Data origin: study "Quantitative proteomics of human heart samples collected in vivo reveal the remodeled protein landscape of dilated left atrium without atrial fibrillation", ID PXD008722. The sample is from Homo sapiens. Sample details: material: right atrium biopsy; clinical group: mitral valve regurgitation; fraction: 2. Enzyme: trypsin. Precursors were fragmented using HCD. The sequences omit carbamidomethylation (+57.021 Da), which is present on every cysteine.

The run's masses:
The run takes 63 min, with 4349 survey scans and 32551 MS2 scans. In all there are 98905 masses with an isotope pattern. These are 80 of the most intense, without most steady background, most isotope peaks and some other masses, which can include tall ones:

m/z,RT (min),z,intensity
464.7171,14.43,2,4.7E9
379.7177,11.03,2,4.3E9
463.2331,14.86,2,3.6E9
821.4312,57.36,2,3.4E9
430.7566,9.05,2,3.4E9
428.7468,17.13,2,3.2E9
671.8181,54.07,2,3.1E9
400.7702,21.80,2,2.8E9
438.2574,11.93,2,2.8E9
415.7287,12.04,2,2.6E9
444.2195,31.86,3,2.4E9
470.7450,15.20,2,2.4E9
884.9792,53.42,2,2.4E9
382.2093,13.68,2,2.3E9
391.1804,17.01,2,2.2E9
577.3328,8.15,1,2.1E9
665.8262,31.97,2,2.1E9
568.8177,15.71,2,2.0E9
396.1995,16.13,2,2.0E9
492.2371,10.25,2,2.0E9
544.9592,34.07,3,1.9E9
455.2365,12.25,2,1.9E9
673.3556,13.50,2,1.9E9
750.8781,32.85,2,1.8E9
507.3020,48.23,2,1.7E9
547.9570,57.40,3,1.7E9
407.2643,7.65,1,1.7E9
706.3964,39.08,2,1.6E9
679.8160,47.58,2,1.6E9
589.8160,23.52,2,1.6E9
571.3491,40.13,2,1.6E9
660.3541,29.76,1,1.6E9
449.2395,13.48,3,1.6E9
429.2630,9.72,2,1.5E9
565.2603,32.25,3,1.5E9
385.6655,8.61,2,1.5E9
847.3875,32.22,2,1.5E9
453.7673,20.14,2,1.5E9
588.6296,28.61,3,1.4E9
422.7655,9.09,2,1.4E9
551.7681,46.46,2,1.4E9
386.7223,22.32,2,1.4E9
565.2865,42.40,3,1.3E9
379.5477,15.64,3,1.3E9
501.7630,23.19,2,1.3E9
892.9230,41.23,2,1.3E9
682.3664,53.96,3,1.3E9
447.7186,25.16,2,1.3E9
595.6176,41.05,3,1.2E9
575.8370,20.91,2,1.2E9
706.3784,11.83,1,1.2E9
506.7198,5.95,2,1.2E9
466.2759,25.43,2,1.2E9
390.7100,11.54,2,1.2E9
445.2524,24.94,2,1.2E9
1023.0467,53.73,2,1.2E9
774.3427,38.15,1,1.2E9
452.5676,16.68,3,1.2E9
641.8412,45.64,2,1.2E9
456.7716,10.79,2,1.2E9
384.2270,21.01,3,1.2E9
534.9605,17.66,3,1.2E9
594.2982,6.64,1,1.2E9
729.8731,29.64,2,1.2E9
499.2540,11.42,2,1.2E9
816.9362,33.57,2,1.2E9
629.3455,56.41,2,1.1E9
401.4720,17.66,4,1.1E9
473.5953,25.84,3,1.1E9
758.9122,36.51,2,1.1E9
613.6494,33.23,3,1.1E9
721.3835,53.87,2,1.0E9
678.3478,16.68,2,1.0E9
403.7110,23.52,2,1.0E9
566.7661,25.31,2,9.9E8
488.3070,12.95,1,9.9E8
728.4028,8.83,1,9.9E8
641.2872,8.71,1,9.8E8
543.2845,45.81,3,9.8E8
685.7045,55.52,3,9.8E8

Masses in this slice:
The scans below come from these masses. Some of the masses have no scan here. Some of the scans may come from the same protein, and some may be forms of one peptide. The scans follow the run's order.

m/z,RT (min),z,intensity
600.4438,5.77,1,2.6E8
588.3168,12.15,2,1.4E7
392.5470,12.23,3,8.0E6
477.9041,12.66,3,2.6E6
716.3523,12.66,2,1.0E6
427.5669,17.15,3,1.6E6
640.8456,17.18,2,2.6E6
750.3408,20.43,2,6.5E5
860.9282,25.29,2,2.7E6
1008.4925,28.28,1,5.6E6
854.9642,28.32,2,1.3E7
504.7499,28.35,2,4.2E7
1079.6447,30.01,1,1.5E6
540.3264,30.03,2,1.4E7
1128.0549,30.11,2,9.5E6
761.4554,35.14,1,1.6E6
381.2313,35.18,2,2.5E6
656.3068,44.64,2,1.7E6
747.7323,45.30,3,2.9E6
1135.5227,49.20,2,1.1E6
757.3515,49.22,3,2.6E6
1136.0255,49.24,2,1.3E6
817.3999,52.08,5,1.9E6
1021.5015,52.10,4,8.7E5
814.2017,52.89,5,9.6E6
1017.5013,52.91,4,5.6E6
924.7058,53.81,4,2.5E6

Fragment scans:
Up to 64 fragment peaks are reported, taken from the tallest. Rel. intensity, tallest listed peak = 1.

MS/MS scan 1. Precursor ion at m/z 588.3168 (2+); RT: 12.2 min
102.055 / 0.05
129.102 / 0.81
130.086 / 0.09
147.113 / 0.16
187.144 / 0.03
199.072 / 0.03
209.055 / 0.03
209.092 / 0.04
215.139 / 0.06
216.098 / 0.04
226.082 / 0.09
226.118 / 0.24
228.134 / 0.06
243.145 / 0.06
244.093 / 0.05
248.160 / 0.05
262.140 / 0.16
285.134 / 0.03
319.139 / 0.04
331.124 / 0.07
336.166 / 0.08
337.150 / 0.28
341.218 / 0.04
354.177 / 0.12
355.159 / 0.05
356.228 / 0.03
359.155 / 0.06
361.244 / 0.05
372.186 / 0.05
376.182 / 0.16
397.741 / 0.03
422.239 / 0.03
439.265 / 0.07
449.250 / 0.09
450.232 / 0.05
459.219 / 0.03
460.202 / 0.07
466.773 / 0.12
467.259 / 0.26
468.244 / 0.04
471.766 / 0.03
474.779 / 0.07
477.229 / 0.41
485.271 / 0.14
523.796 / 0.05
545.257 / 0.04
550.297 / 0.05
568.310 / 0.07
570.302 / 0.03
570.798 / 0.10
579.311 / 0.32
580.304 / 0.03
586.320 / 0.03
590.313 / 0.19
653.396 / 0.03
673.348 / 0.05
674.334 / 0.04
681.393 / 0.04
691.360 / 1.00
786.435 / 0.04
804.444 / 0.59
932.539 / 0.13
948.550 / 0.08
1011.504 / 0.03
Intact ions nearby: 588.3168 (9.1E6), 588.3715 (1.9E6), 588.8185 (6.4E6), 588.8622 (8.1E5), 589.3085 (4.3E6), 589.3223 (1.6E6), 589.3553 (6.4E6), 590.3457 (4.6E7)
Best candidate: ENKITITNDK
Confidence: secure
From: Heat shock cognate 71 kDa protein (HSPA8, P11142) (or a close relative)
Fragment assignments: 102.06 is a1+, 129.10 is y1-H2O+, 130.09 is y1-NH3+, 147.11 is y1+, 187.14 is internal IT-CO, 215.14 is internal IT, 216.10 is a2+, 226.08 is b2-H2O+, 243.15 is internal NK, 244.09 is b2+, 262.14 is y2+, 331.12 is internal TND, 354.18 is b3-H2O+, 355.16 is b3-NH3+, 356.23 is internal NKI, 359.16 is y3-NH3+, 372.19 is b3+, 376.18 is y3+, 459.22 is y4-H2O+, 460.20 is y4-NH3+, 466.77 is y8++, 467.26 is b4-H2O+, 468.24 is b4-NH3+, 477.23 is y4+, 485.27 is b4+, 523.80 is y9++, 568.31 is b5-H2O+, 579.31 is precursor-H2O++, 586.32 is b5+, 590.31 is y5+, 673.35 is y6-H2O+, 674.33 is y6-NH3+, 681.39 is b6-H2O+, 691.36 is y6+, 786.44 is y7-H2O+, 804.44 is y7+, 932.54 is y8+, 1011.50 is b9-H2O+

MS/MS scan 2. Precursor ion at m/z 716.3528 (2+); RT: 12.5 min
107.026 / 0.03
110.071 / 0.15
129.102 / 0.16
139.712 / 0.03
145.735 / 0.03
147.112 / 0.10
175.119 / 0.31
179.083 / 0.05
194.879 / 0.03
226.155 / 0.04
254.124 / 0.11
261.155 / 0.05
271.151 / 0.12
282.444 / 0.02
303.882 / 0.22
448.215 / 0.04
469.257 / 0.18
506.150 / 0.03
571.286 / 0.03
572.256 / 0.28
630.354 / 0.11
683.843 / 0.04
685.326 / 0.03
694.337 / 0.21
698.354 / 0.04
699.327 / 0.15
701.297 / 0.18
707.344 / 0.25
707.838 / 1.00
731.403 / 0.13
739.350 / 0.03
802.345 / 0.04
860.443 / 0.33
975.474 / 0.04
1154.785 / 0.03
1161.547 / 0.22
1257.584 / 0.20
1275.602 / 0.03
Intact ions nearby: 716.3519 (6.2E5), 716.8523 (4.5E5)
Best candidate: NRWDETPKTER
Confidence: secure
From: Splicing factor 3B subunit 1 (SF3B1, O75533)
Fragment assignments: 175.12 is y1+, 226.16 is internal PK, 254.12 is b2-NH3+, 271.15 is b2+, 572.26 is b4+, 630.35 is y5+, 701.30 is b5+, 707.34 is precursor-H2O++, 707.84 is precursor-NH3++, 731.40 is y6+, 802.35 is b6+, 860.44 is y7+, 975.47 is y8+, 1161.55 is y9+, 1257.58 is b10+

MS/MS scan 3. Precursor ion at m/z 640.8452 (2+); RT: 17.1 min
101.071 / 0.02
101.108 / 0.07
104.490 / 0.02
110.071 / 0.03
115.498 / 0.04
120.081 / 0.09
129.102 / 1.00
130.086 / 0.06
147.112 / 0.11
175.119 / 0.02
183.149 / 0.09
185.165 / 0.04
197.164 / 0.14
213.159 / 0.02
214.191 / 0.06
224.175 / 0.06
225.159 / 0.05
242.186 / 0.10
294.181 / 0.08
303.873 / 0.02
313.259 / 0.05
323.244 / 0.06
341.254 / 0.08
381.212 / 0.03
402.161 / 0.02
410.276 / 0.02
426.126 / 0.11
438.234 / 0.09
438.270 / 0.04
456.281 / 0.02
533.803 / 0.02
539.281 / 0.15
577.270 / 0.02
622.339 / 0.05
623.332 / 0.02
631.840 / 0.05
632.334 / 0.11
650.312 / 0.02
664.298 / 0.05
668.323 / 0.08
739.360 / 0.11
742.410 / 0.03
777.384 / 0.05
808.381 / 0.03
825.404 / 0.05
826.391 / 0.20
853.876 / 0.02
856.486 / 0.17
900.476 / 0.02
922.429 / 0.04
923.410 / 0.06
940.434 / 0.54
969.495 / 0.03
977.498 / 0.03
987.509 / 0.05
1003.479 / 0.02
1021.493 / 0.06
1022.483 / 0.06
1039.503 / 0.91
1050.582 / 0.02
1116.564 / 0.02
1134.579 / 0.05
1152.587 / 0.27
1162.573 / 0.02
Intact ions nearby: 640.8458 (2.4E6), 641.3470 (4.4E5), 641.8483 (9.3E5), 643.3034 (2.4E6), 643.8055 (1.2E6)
Best candidate: KIVNSAQ(deam)TGSFK
Confidence: secure
From: ATP synthase F(0) complex subunit g, mitochondrial (ATP5MG, O75964)
Fragment assignments: 101.11 is a1+, 120.08 is imm(F), 129.10 is y1-H2O+, 130.09 is y1-NH3+, 147.11 is y1+, 185.17 is internal IV-CO, 213.16 is internal IV, 214.19 is a2+, 224.18 is b2-H2O+, 225.16 is b2-NH3+, 242.19 is b2+, 294.18 is y2+, 313.26 is a3+, 323.24 is b3-H2O+, 341.25 is b3+, 381.21 is y3+, 402.16 is internal NSAQ(deam), 438.23 is y4+, 438.27 is b4-NH3+, 539.28 is y5+, 631.84 is precursor-H2O++, 632.33 is precursor-NH3++, 650.31 is y6-H2O+, 668.32 is y6+, 739.36 is y7+, 742.41 is b7+, 808.38 is y8-H2O+, 826.39 is y8+, 900.48 is b9+, 922.43 is y9-H2O+, 923.41 is y9-NH3+, 940.43 is y9+, 969.50 is b10-H2O+, 987.51 is b10+, 1021.49 is y10-H2O+, 1022.48 is y10-NH3+, 1039.50 is y10+, 1116.56 is b11-H2O+, 1134.58 is b11+, 1152.59 is y11+

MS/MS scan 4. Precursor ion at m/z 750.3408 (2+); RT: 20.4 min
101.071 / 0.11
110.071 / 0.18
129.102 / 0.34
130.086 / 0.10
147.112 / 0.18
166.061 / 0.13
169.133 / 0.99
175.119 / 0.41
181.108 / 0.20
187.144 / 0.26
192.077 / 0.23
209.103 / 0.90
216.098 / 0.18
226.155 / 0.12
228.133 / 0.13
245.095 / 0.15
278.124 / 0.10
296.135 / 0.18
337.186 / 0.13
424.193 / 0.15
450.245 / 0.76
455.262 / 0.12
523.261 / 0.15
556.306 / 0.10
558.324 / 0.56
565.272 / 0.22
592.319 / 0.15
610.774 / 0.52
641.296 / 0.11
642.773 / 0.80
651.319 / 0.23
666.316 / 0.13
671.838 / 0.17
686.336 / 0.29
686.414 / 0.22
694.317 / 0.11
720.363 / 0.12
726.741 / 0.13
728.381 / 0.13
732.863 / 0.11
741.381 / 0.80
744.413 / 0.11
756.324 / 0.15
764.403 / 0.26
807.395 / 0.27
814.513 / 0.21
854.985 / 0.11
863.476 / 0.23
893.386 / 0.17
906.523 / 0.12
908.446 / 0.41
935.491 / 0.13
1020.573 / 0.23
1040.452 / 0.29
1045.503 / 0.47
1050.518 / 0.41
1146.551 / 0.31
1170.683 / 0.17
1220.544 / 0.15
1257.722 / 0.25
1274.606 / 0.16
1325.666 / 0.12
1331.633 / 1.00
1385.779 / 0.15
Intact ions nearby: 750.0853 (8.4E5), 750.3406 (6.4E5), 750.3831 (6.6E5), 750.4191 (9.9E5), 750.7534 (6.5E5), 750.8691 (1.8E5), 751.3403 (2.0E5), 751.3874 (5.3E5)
Best candidate: TLPM(ox)FHDEEHAR via the M+1 peak
Confidence: probable
From: 60 kDa lysophospholipase (ASPG, Q86U10)
Fragment assignments: 110.07 is imm(H), 175.12 is y1+, 187.14 is a2+, 610.77 is y10-CH4SO++, 641.30 is y5+, 642.77 is y10++, 756.32 is y6+, 893.39 is y7+, 1040.45 is y8+, 1220.54 is y10-CH4SO+

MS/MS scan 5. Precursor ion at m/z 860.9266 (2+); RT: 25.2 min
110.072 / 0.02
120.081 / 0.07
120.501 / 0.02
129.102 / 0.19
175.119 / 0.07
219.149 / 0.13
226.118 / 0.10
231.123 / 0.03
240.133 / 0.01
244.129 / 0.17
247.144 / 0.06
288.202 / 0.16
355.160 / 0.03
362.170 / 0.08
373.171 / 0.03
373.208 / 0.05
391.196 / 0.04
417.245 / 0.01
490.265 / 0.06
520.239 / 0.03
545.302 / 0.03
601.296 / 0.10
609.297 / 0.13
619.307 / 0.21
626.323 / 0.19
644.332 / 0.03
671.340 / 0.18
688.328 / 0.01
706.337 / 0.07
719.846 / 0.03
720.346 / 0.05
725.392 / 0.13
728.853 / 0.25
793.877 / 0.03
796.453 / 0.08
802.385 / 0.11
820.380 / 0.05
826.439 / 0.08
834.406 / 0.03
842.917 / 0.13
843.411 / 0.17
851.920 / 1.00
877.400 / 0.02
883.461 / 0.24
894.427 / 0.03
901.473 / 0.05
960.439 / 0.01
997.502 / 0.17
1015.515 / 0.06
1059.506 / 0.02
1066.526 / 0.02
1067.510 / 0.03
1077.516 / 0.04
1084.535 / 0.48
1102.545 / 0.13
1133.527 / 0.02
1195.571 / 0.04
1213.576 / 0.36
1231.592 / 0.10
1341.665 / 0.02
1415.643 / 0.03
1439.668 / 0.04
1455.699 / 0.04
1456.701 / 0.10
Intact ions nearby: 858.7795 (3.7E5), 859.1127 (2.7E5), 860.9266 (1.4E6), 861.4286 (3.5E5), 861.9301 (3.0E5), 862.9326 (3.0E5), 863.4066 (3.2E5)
Best candidate: no peptide assigned

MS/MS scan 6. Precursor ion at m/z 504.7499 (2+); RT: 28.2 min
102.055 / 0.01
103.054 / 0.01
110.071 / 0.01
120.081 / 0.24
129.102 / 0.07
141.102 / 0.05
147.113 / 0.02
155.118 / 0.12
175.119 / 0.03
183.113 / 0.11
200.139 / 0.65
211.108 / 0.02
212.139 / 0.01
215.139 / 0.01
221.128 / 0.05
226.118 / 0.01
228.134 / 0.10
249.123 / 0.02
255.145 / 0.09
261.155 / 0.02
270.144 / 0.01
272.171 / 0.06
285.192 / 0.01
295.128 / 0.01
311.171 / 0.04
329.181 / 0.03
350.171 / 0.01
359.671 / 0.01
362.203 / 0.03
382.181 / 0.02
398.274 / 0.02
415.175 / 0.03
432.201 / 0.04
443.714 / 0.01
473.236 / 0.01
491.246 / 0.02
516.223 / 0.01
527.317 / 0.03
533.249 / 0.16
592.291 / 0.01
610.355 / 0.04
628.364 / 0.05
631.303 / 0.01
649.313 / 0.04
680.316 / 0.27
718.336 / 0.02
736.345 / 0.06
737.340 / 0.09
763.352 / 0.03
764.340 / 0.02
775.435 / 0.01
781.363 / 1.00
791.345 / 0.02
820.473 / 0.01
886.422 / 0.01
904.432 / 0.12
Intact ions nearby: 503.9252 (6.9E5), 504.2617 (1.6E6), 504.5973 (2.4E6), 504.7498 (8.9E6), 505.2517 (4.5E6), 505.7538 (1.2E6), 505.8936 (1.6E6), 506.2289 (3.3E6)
Best candidate: NITFTCPR
Confidence: secure
From: Isoform 4 of Microtubule-associated protein 4 (MAP4, P27816-4)
Fragment assignments: 120.08 is imm(F), 175.12 is y1+, 200.14 is a2+, 211.11 is b2-NH3+, 215.14 is internal IT, 221.13 is internal TF-CO, 228.13 is b2+, 249.12 is internal TF, 255.15 is y2-NH3+, 272.17 is y2+, 311.17 is b3-H2O+, 329.18 is b3+, 350.17 is internal TFT, 382.18 is y6-H2O++, 415.18 is y3-NH3+, 432.20 is y3+, 516.22 is y4-NH3+, 533.25 is y4+, 680.32 is y5+, 763.35 is y6-H2O+, 764.34 is y6-NH3+, 781.36 is y6+

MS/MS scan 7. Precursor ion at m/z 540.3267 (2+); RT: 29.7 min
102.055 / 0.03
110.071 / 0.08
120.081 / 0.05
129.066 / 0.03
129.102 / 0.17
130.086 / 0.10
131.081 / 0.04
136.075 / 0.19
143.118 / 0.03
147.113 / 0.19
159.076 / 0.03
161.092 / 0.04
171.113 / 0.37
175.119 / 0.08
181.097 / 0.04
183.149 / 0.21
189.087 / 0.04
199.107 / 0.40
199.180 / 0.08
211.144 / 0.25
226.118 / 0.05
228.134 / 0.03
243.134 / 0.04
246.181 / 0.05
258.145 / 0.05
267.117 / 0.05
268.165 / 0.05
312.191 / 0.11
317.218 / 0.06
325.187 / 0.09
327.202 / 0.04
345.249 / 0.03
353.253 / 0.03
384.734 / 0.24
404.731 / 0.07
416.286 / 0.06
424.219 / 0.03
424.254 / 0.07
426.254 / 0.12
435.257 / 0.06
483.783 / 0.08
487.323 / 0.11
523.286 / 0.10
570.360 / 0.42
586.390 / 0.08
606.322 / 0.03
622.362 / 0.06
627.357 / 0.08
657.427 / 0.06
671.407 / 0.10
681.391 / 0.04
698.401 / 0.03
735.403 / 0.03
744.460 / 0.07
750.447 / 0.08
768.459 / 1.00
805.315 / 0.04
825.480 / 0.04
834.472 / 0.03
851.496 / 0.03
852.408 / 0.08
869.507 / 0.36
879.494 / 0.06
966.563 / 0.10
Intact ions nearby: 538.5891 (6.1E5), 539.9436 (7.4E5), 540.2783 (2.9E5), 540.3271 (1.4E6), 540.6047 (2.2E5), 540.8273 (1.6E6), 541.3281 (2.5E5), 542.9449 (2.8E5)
Best candidate: LPTPTPQVVK
Confidence: secure
From: Isoform 4 of Microtubule-associated protein 4 (MAP4, P27816-4)
Fragment assignments: 129.10 is y1-H2O+, 130.09 is y1-NH3+, 147.11 is y1+, 171.11 is internal PT-CO, 181.10 is internal PT-H2O, 183.15 is a2+, 199.11 is internal PT, 211.14 is b2+, 226.12 is internal PQ, 228.13 is internal QV, 246.18 is y2+, 312.19 is b3+, 325.19 is internal PQV, 327.20 is y6-H2O++, 345.25 is y3+, 384.73 is y7++, 424.22 is internal PTPQ, 424.25 is internal PQVV, 426.25 is y8-H2O++, 435.26 is y8++, 483.78 is y9++, 523.29 is internal PTPQV, 570.36 is y5+, 671.41 is y6+, 735.40 is b7+, 750.45 is y7-H2O+, 768.46 is y7+, 834.47 is b8+, 851.50 is y8-H2O+, 869.51 is y8+, 966.56 is y9+

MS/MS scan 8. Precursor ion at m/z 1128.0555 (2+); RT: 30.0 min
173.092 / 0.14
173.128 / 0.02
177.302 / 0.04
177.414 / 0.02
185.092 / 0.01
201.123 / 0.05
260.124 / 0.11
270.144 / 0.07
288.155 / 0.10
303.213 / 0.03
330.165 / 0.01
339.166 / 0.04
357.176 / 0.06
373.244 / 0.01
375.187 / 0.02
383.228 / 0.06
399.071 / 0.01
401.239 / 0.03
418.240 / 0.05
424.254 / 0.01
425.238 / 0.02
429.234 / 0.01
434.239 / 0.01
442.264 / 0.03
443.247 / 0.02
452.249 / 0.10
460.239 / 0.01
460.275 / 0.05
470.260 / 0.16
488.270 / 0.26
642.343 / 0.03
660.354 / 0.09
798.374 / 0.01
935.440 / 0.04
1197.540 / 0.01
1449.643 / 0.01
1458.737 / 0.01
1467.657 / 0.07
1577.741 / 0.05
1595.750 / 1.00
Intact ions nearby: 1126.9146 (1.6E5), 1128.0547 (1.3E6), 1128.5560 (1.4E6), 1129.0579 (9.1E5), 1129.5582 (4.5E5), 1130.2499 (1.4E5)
Best candidate: unidentified

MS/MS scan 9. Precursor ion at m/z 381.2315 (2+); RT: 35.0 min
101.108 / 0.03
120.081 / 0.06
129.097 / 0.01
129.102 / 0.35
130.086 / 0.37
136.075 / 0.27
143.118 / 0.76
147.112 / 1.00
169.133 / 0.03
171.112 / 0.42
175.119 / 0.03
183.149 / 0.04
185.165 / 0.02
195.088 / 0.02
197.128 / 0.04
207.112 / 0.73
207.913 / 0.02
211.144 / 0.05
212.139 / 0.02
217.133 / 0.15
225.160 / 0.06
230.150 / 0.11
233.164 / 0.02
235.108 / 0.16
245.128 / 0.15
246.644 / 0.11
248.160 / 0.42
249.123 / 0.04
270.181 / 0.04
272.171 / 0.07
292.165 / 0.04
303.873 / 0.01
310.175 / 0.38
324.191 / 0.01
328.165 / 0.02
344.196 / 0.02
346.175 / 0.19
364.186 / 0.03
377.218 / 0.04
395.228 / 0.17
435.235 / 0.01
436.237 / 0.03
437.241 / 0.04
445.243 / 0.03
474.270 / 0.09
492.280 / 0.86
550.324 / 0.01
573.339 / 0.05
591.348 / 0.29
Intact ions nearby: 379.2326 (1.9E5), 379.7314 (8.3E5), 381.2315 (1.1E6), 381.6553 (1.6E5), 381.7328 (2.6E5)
Best candidate: GLVPFTK
Confidence: secure
From: Sodium channel protein type 7 subunit alpha (SCN7A, Q01118)
Fragment assignments: 101.11 is imm(K), 120.08 is imm(F), 129.10 is y1-H2O+, 130.09 is y1-NH3+, 143.12 is a2+, 147.11 is y1+, 169.13 is internal VP-CO, 171.11 is b2+, 197.13 is internal VP, 217.13 is internal PF-CO, 230.15 is y2-H2O+, 245.13 is internal PF, 246.64 is y4++, 248.16 is y2+, 249.12 is internal FT, 270.18 is b3+, 328.17 is internal PFT-H2O, 344.20 is internal VPF, 346.18 is internal PFT, 377.22 is y3-H2O+, 395.23 is y3+, 445.24 is internal VPFT, 474.27 is y4-H2O+, 492.28 is y4+, 573.34 is y5-H2O+, 591.35 is y5+

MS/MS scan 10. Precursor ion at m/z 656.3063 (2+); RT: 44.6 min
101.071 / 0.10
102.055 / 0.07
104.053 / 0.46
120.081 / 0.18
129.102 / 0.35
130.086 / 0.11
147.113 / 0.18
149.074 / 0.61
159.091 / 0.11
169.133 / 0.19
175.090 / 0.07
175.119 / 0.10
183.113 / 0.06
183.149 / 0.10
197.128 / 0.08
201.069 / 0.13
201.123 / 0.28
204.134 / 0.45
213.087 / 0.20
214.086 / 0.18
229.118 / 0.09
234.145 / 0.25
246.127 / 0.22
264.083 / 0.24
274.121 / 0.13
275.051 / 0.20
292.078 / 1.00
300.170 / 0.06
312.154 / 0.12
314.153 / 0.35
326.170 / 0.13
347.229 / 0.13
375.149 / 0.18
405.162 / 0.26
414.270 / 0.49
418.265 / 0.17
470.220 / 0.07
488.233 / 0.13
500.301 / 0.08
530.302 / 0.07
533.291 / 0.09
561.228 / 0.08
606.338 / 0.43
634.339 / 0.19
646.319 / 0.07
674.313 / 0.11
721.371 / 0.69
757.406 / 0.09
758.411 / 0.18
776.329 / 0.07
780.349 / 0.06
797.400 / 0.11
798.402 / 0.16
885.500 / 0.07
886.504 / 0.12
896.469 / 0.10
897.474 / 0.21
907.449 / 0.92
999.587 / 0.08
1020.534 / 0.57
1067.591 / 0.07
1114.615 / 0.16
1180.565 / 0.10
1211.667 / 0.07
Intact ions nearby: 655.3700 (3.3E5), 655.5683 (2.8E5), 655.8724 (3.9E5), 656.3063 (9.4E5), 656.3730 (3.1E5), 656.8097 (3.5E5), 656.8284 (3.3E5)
Best candidate: MCLWSTDAISK
Confidence: secure
From: Hsp90 co-chaperone Cdc37-like 1 (CDC37L1, Q7L3B6)
Fragment assignments: 104.05 is imm(M), 129.10 is y1-H2O+, 130.09 is y1-NH3+, 147.11 is y1+, 159.09 is imm(W), 183.11 is internal IS-H2O, 201.12 is internal IS, 234.15 is y2+, 246.13 is internal CL-CO, 264.08 is a2+, 274.12 is internal CL, 292.08 is b2+, 300.17 is internal LW, 347.23 is y3+, 375.15 is internal STDA, 405.16 is b3+, 418.27 is y4+, 533.29 is y5+, 634.34 is y6+, 721.37 is y7+, 907.45 is y8+, 1020.53 is y9+, 1180.57 is y10+

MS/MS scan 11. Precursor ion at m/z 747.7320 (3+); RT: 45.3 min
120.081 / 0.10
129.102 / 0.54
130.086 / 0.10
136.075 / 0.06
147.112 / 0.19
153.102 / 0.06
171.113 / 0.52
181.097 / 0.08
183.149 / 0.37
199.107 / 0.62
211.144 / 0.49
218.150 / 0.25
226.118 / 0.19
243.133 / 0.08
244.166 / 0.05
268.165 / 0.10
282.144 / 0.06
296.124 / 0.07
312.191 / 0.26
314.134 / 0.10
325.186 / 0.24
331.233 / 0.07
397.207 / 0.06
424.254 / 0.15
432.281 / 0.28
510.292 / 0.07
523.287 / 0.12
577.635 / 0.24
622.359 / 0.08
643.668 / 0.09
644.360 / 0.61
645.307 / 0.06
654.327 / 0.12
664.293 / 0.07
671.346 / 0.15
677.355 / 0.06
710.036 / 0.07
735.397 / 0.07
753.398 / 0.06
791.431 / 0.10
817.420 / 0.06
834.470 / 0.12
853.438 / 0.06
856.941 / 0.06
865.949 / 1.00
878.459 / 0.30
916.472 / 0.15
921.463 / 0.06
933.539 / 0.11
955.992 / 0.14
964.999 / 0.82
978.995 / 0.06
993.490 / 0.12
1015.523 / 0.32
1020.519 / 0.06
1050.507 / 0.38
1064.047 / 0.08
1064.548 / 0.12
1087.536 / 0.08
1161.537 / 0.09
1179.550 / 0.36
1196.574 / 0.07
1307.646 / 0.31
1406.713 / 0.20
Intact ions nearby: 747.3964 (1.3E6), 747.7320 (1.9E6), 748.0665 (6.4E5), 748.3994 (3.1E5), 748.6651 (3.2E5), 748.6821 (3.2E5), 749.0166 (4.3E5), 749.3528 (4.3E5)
Best candidate: LPTPTPQVVKEGDSFPDTLAK via the M+1 peak
Confidence: secure
From: Isoform 4 of Microtubule-associated protein 4 (MAP4, P27816-4)
Fragment assignments: 120.08 is imm(F), 129.10 is y1-H2O+, 130.09 is y1-NH3+, 147.11 is y1+, 171.11 is internal PT-CO, 181.10 is internal PT-H2O, 183.15 is a2+, 199.11 is internal PT, 211.14 is b2+, 218.15 is y2+, 226.12 is internal PQ, 296.12 is internal PDT-H2O, 312.19 is b3+, 314.13 is internal PDT, 325.19 is internal PQV, 331.23 is y3+, 397.21 is internal PTPT, 424.25 is internal PQVV, 432.28 is y4+, 510.29 is b5+, 523.29 is internal PTPQV, 643.67 is y18+++, 644.36 is y6+, 654.33 is y12++, 677.36 is y19+++, 735.40 is b7+, 753.40 is y14++, 791.43 is y7+, 817.42 is y15++, 834.47 is b8+, 856.94 is y16-H2O++, 865.95 is y16++, 878.46 is y8+, 916.47 is y17++, 933.54 is b9+, 955.99 is y18-H2O++, 965.00 is y18++, 993.49 is y9+, 1015.52 is y19++, 1050.51 is y10+, 1064.05 is y20++, 1064.55 is y20++ isotope, 1161.54 is y11-H2O+, 1179.55 is y11+, 1307.65 is y12+, 1406.71 is y13+

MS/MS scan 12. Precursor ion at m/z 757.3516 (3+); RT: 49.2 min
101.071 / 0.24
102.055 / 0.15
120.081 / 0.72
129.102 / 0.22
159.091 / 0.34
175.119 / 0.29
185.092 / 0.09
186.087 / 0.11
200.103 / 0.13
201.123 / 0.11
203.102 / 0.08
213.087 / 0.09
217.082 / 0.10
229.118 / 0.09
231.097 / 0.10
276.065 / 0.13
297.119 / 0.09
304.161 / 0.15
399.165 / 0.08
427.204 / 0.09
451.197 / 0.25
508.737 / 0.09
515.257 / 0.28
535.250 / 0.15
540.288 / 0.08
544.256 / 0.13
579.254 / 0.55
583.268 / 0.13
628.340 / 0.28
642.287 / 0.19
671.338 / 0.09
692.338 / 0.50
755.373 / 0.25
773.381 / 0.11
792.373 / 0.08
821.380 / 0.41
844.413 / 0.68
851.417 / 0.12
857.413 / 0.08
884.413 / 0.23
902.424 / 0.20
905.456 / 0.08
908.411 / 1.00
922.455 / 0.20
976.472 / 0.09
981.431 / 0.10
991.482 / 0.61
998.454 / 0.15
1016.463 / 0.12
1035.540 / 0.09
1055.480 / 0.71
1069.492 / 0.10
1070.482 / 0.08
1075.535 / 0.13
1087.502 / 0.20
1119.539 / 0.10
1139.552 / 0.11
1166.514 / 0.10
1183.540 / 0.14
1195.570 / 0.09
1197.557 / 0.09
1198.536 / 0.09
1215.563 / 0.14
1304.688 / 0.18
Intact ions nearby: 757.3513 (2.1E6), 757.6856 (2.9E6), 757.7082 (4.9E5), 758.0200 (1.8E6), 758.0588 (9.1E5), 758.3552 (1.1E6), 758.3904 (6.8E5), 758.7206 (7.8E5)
Best candidate: ETWKDLENAQFSEIQM(ox)ER
Confidence: secure
From: Thiol S-methyltransferase TMT1B (TMT1B, Q6UX53)
Fragment assignments: 101.07 is imm(Q), 102.06 is a1+, 120.08 is imm(F), 159.09 is imm(W), 175.12 is y1+, 186.09 is internal NA, 200.10 is internal AQ, 201.12 is internal DL-CO, 203.10 is a2+, 213.09 is b2-H2O+, 217.08 is internal SE, 229.12 is internal DL, 231.10 is b2+, 304.16 is y2+, 399.17 is b3-H2O+, 451.20 is y3+, 508.74 is b8++, 515.26 is y4-CH4SO+, 535.25 is b9-H2O++, 544.26 is b9++, 579.25 is y4+, 583.27 is y9-H2O++, 628.34 is y5-CH4SO+, 642.29 is b5-H2O+, 692.34 is y5+, 755.37 is b6-H2O+, 773.38 is b6+, 821.38 is y6+, 844.41 is y7-CH4SO+, 884.41 is b7-H2O+, 902.42 is b7+, 908.41 is y7+, 991.48 is y8-CH4SO+, 998.45 is b8-H2O+, 1016.46 is b8+, 1055.48 is y8+, 1069.49 is b9-H2O+, 1070.48 is b9-NH3+, 1087.50 is b9+, 1119.54 is y9-CH4SO+, 1166.51 is y9-NH3+, 1183.54 is y9+, 1197.56 is b10-H2O+, 1198.54 is b10-NH3+, 1215.56 is b10+

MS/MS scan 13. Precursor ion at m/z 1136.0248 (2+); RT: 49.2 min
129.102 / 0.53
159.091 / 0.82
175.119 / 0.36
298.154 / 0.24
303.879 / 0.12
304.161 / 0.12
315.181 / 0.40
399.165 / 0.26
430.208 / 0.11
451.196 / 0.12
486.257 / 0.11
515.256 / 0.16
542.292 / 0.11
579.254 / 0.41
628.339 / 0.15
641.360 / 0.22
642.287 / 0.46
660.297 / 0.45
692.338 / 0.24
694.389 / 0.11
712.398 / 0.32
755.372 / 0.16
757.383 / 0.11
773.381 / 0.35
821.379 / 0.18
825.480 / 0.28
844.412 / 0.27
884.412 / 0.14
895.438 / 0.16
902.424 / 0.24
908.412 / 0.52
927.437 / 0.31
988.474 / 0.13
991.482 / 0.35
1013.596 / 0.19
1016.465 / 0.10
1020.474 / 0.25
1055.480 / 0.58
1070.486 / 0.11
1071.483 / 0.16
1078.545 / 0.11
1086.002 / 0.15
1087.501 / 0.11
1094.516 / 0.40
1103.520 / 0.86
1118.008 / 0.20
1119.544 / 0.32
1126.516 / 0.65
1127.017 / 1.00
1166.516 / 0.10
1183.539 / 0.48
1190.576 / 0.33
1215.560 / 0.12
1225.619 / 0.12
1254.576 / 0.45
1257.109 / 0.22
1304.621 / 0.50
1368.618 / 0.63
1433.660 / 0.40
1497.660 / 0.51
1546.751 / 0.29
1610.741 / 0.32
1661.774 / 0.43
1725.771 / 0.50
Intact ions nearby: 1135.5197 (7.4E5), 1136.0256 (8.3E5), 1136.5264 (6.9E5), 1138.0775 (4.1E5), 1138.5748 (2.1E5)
Best candidate: ETWKDLENAQFSEIQM(ox)ER via the M+1 peak
Confidence: secure
From: Thiol S-methyltransferase TMT1B (TMT1B, Q6UX53)
Fragment assignments: 159.09 is imm(W), 175.12 is y1+, 304.16 is y2+, 315.18 is internal WK, 399.17 is b3-H2O+, 430.21 is internal WKD, 451.20 is y3+, 486.26 is internal KDLE, 515.26 is y4-CH4SO+, 579.25 is y4+, 628.34 is y5-CH4SO+, 642.29 is b5-H2O+, 660.30 is b5+, 692.34 is y5+, 755.37 is b6-H2O+, 757.38 is y6-CH4SO+, 773.38 is b6+, 821.38 is y6+, 844.41 is y7-CH4SO+, 884.41 is b7-H2O+, 895.44 is y15-CH4SO++, 902.42 is b7+, 908.41 is y7+, 927.44 is y15++, 988.47 is a8+, 991.48 is y8-CH4SO+, 1016.47 is b8+, 1020.47 is y16++, 1055.48 is y8+, 1070.49 is b9-NH3+, 1071.48 is b9-NH3+ isotope, 1087.50 is b9+, 1103.52 is precursor-CH4SO++, 1119.54 is y9-CH4SO+, 1126.52 is precursor-H2O++, 1127.02 is precursor-NH3++, 1166.52 is y9-NH3+, 1183.54 is y9+, 1190.58 is y10-CH4SO+, 1215.56 is b10+, 1254.58 is y10+, 1304.62 is y11-CH4SO+, 1368.62 is y11+, 1433.66 is y12-CH4SO+, 1497.66 is y12+, 1546.75 is y13-CH4SO+, 1610.74 is y13+, 1661.77 is y14-CH4SO+, 1725.77 is y14+

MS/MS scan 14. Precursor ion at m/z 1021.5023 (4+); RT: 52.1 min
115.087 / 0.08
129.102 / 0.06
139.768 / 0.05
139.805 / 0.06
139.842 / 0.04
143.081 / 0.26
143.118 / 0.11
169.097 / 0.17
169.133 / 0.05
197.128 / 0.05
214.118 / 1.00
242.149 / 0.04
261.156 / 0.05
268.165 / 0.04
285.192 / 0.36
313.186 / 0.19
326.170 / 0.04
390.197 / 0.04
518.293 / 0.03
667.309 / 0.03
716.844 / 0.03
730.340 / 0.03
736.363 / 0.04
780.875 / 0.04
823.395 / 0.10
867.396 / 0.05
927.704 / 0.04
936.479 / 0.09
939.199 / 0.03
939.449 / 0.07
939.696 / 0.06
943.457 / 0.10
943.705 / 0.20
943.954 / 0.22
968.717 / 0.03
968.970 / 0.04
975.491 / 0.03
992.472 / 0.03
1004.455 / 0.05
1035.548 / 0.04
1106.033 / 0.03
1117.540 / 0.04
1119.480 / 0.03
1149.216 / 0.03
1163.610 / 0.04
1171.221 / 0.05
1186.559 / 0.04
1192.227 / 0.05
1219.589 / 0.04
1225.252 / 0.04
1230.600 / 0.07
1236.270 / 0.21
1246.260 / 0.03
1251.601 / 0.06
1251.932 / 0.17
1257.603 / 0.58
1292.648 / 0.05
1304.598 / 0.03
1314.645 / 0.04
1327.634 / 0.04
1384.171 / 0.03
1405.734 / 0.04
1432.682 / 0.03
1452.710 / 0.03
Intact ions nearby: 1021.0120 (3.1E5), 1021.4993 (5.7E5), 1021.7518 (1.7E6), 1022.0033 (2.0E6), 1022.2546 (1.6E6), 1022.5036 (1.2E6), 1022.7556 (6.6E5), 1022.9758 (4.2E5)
Best candidate: AAAVPVEFQEHHLSEVQNM(ox)ASEEKLEQVLSSMKENK
Confidence: secure
From: Isocitrate dehydrogenase [NAD] subunit beta, mitochondrial (IDH3B, O43837)
Fragment assignments: 115.09 is a2+, 129.10 is y1-H2O+, 143.08 is b2+, 169.13 is internal VP-CO, 197.13 is internal VP, 214.12 is b3+, 242.15 is internal AAV, 261.16 is y2+, 268.17 is internal AVP, 285.19 is a4+, 313.19 is b4+, 326.17 is internal PVE, 390.20 is y3+, 518.29 is y4+, 730.34 is internal PVEFQE, 736.36 is y6+, 823.40 is y7+, 936.48 is y8+, 975.49 is y17++, 1035.55 is y9+, 1106.03 is y19++, 1149.22 is y29+++, 1163.61 is y10+, 1192.23 is y30+++, 1219.59 is y21++, 1225.25 is y31+++, 1257.60 is y32+++, 1292.65 is y11+, 1327.63 is y23++, 1384.17 is y24++, 1405.73 is y12+, 1452.71 is y25++

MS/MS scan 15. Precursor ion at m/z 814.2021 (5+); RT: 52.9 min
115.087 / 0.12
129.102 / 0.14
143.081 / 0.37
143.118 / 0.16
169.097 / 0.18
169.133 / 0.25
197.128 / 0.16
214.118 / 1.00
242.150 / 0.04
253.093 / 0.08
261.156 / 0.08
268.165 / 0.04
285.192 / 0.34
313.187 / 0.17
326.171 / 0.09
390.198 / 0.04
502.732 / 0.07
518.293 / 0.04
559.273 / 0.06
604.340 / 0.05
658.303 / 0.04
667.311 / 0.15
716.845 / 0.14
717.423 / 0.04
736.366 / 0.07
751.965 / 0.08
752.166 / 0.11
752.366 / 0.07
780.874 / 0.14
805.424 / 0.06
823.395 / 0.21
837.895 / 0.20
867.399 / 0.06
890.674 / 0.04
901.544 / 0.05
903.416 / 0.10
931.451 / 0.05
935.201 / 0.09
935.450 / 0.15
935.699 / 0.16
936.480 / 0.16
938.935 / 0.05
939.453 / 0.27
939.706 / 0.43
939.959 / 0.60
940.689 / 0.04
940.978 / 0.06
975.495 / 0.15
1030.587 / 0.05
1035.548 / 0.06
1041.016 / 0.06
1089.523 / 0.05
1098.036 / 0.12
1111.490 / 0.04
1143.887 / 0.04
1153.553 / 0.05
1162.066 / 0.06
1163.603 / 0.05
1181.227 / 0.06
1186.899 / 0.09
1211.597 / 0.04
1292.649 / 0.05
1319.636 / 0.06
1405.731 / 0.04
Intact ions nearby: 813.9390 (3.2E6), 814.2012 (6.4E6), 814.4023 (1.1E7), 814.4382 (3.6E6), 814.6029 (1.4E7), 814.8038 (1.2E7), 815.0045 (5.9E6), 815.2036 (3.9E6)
Compared with scan 14, this peptide measures about 16.01 Da lighter. Shared peaks include that scan's y6+, y7+, y8+, y9+, y10+, y11+, y12+ and y17++. Shifted by that mass, divided by the ion's charge: scan 14's y19++ to 1098.04, y21++ to 1211.60, y23++ to 1319.64, y29+++ to 1143.89, y30+++ to 1186.90.
Best candidate: AAAVPVEFQEHHLSEVQNMASEEKLEQVLSSMKENK
Confidence: secure
From: Isocitrate dehydrogenase [NAD] subunit beta, mitochondrial (IDH3B, O43837)
Fragment assignments: 115.09 is a2+, 129.10 is y1-H2O+, 143.08 is b2+, 214.12 is b3+, 242.15 is internal AAV, 261.16 is y2+, 268.17 is internal AVP, 285.19 is a4+, 313.19 is b4+, 326.17 is internal PVE, 390.20 is y3+, 518.29 is y4+, 736.37 is y6+, 823.40 is y7+, 936.48 is y8+, 975.50 is y17++, 1035.55 is y9+, 1041.02 is y18++, 1089.52 is y19-NH3++, 1098.04 is y19++, 1143.89 is y29+++, 1153.55 is y20-NH3++, 1162.07 is y20++, 1163.60 is y10+, 1186.90 is y30+++, 1211.60 is y21++, 1292.65 is y11+, 1319.64 is y23++, 1405.73 is y12+

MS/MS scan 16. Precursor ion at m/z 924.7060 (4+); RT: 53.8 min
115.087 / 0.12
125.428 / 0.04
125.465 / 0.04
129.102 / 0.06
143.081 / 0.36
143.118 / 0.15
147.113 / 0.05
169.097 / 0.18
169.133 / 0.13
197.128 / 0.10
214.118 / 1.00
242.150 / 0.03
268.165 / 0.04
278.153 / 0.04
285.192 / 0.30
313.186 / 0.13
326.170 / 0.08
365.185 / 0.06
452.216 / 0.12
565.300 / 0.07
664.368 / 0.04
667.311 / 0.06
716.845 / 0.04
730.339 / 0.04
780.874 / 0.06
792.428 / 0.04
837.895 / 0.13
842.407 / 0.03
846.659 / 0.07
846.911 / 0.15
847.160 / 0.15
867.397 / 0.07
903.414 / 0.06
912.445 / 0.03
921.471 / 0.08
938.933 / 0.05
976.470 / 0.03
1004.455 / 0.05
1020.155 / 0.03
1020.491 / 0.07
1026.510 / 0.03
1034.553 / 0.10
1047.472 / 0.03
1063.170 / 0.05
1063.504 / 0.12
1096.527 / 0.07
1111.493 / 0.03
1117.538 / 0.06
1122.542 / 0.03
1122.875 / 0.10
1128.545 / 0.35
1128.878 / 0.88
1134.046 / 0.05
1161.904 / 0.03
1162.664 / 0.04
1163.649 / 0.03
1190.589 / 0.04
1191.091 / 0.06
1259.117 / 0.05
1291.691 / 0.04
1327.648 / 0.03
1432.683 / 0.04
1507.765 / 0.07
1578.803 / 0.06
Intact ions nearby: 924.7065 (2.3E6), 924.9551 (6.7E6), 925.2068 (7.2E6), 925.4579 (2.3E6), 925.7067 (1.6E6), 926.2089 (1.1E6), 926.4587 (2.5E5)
Compared with scan 15, the neutral mass is about 371.18 Da lighter. The peaks in common include scan 15's b2+, b3+ and b4+. Shifted by that mass: scan 15's y4+ to 147.11 (y1+ here), y6+ to 365.19 (y3+ here), y7+ to 452.22 (y4+ here), y8+ to 565.30 (y5+ here), y9+ to 664.37 (y6+ here).
Best candidate: AAAVPVEFQEHHLSEVQNMASEEKLEQVLSSMK
Confidence: secure
From: Isocitrate dehydrogenase [NAD] subunit beta, mitochondrial (IDH3B, O43837)
Fragment assignments: 115.09 is a2+, 129.10 is y1-H2O+, 143.08 is b2+, 147.11 is y1+, 169.13 is internal VP-CO, 197.13 is internal VP, 214.12 is b3+, 242.15 is internal AAV, 268.17 is internal AVP, 278.15 is y2+, 285.19 is a4+, 313.19 is b4+, 326.17 is internal PVE, 365.19 is y3+, 452.22 is y4+, 565.30 is y5+, 664.37 is y6+, 730.34 is internal PVEFQE, 792.43 is y7+, 846.91 is y15-NH3++, 912.45 is y16++, 921.47 is y8+, 976.47 is y17++, 1020.16 is y26+++, 1020.49 is y26+++ isotope, 1034.55 is y9+, 1063.17 is y27+++, 1063.50 is y27+++ isotope, 1128.55 is y29+++, 1128.88 is y29+++ isotope, 1134.05 is y20++, 1190.59 is y21++, 1191.09 is y21++ isotope, 1259.12 is y22++, 1291.69 is y11+, 1327.65 is y23++, 1507.77 is y13+, 1578.80 is y14+

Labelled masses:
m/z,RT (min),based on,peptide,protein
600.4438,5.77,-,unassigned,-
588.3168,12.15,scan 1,ENKITITNDK,HSPA8 (or a close relative)
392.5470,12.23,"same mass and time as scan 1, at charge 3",ENKITITNDK,HSPA8 (or a close relative)
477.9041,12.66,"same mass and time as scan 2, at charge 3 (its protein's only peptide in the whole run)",NRWDETPKTER,SF3B1 (rests on one peptide)
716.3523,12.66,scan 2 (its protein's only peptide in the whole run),NRWDETPKTER,SF3B1 (rests on one peptide)
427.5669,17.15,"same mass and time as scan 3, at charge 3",KIVNSAQ(deam)TGSFK,ATP5MG
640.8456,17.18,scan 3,KIVNSAQ(deam)TGSFK,ATP5MG
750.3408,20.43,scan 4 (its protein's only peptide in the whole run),TLPM(ox)FHDEEHAR via the M+1 peak,ASPG (rests on one peptide)
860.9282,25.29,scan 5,unassigned,-
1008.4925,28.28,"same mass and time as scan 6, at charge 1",NITFTCPR,MAP4
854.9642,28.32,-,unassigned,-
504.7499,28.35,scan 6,NITFTCPR,MAP4
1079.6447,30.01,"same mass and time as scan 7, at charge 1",LPTPTPQVVK,MAP4
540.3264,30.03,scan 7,LPTPTPQVVK,MAP4
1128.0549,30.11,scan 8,unassigned,-
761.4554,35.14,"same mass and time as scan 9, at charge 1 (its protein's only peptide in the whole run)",GLVPFTK,SCN7A (rests on one peptide)
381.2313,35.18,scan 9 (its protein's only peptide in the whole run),GLVPFTK,SCN7A (rests on one peptide)
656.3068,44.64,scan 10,MCLWSTDAISK,CDC37L1
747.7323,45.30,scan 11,LPTPTPQVVKEGDSFPDTLAK via the M+1 peak,MAP4
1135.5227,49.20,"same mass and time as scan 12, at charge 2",ETWKDLENAQFSEIQM(ox)ER,TMT1B
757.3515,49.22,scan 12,ETWKDLENAQFSEIQM(ox)ER,TMT1B
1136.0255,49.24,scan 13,ETWKDLENAQFSEIQM(ox)ER via the M+1 peak,TMT1B
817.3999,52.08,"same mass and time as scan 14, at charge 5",AAAVPVEFQEHHLSEVQNM(ox)ASEEKLEQVLSSMKENK,IDH3B
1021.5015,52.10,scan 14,AAAVPVEFQEHHLSEVQNM(ox)ASEEKLEQVLSSMKENK,IDH3B
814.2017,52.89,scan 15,AAAVPVEFQEHHLSEVQNMASEEKLEQVLSSMKENK,IDH3B
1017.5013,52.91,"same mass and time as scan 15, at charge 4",AAAVPVEFQEHHLSEVQNMASEEKLEQVLSSMKENK,IDH3B
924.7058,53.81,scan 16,AAAVPVEFQEHHLSEVQNMASEEKLEQVLSSMK,IDH3B

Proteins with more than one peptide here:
- Scans 6, 7 and 11: 3 peptides of Isoform 4 of Microtubule-associated protein 4 (MAP4, P27816-4). These scans cover residues 20-27 and 50-70 of its 872 residues.
- Scans 14, 15 and 16: 2 peptides of Isocitrate dehydrogenase [NAD] subunit beta, mitochondrial (IDH3B, O43837). These scans cover residues 73-108 of its 385 residues.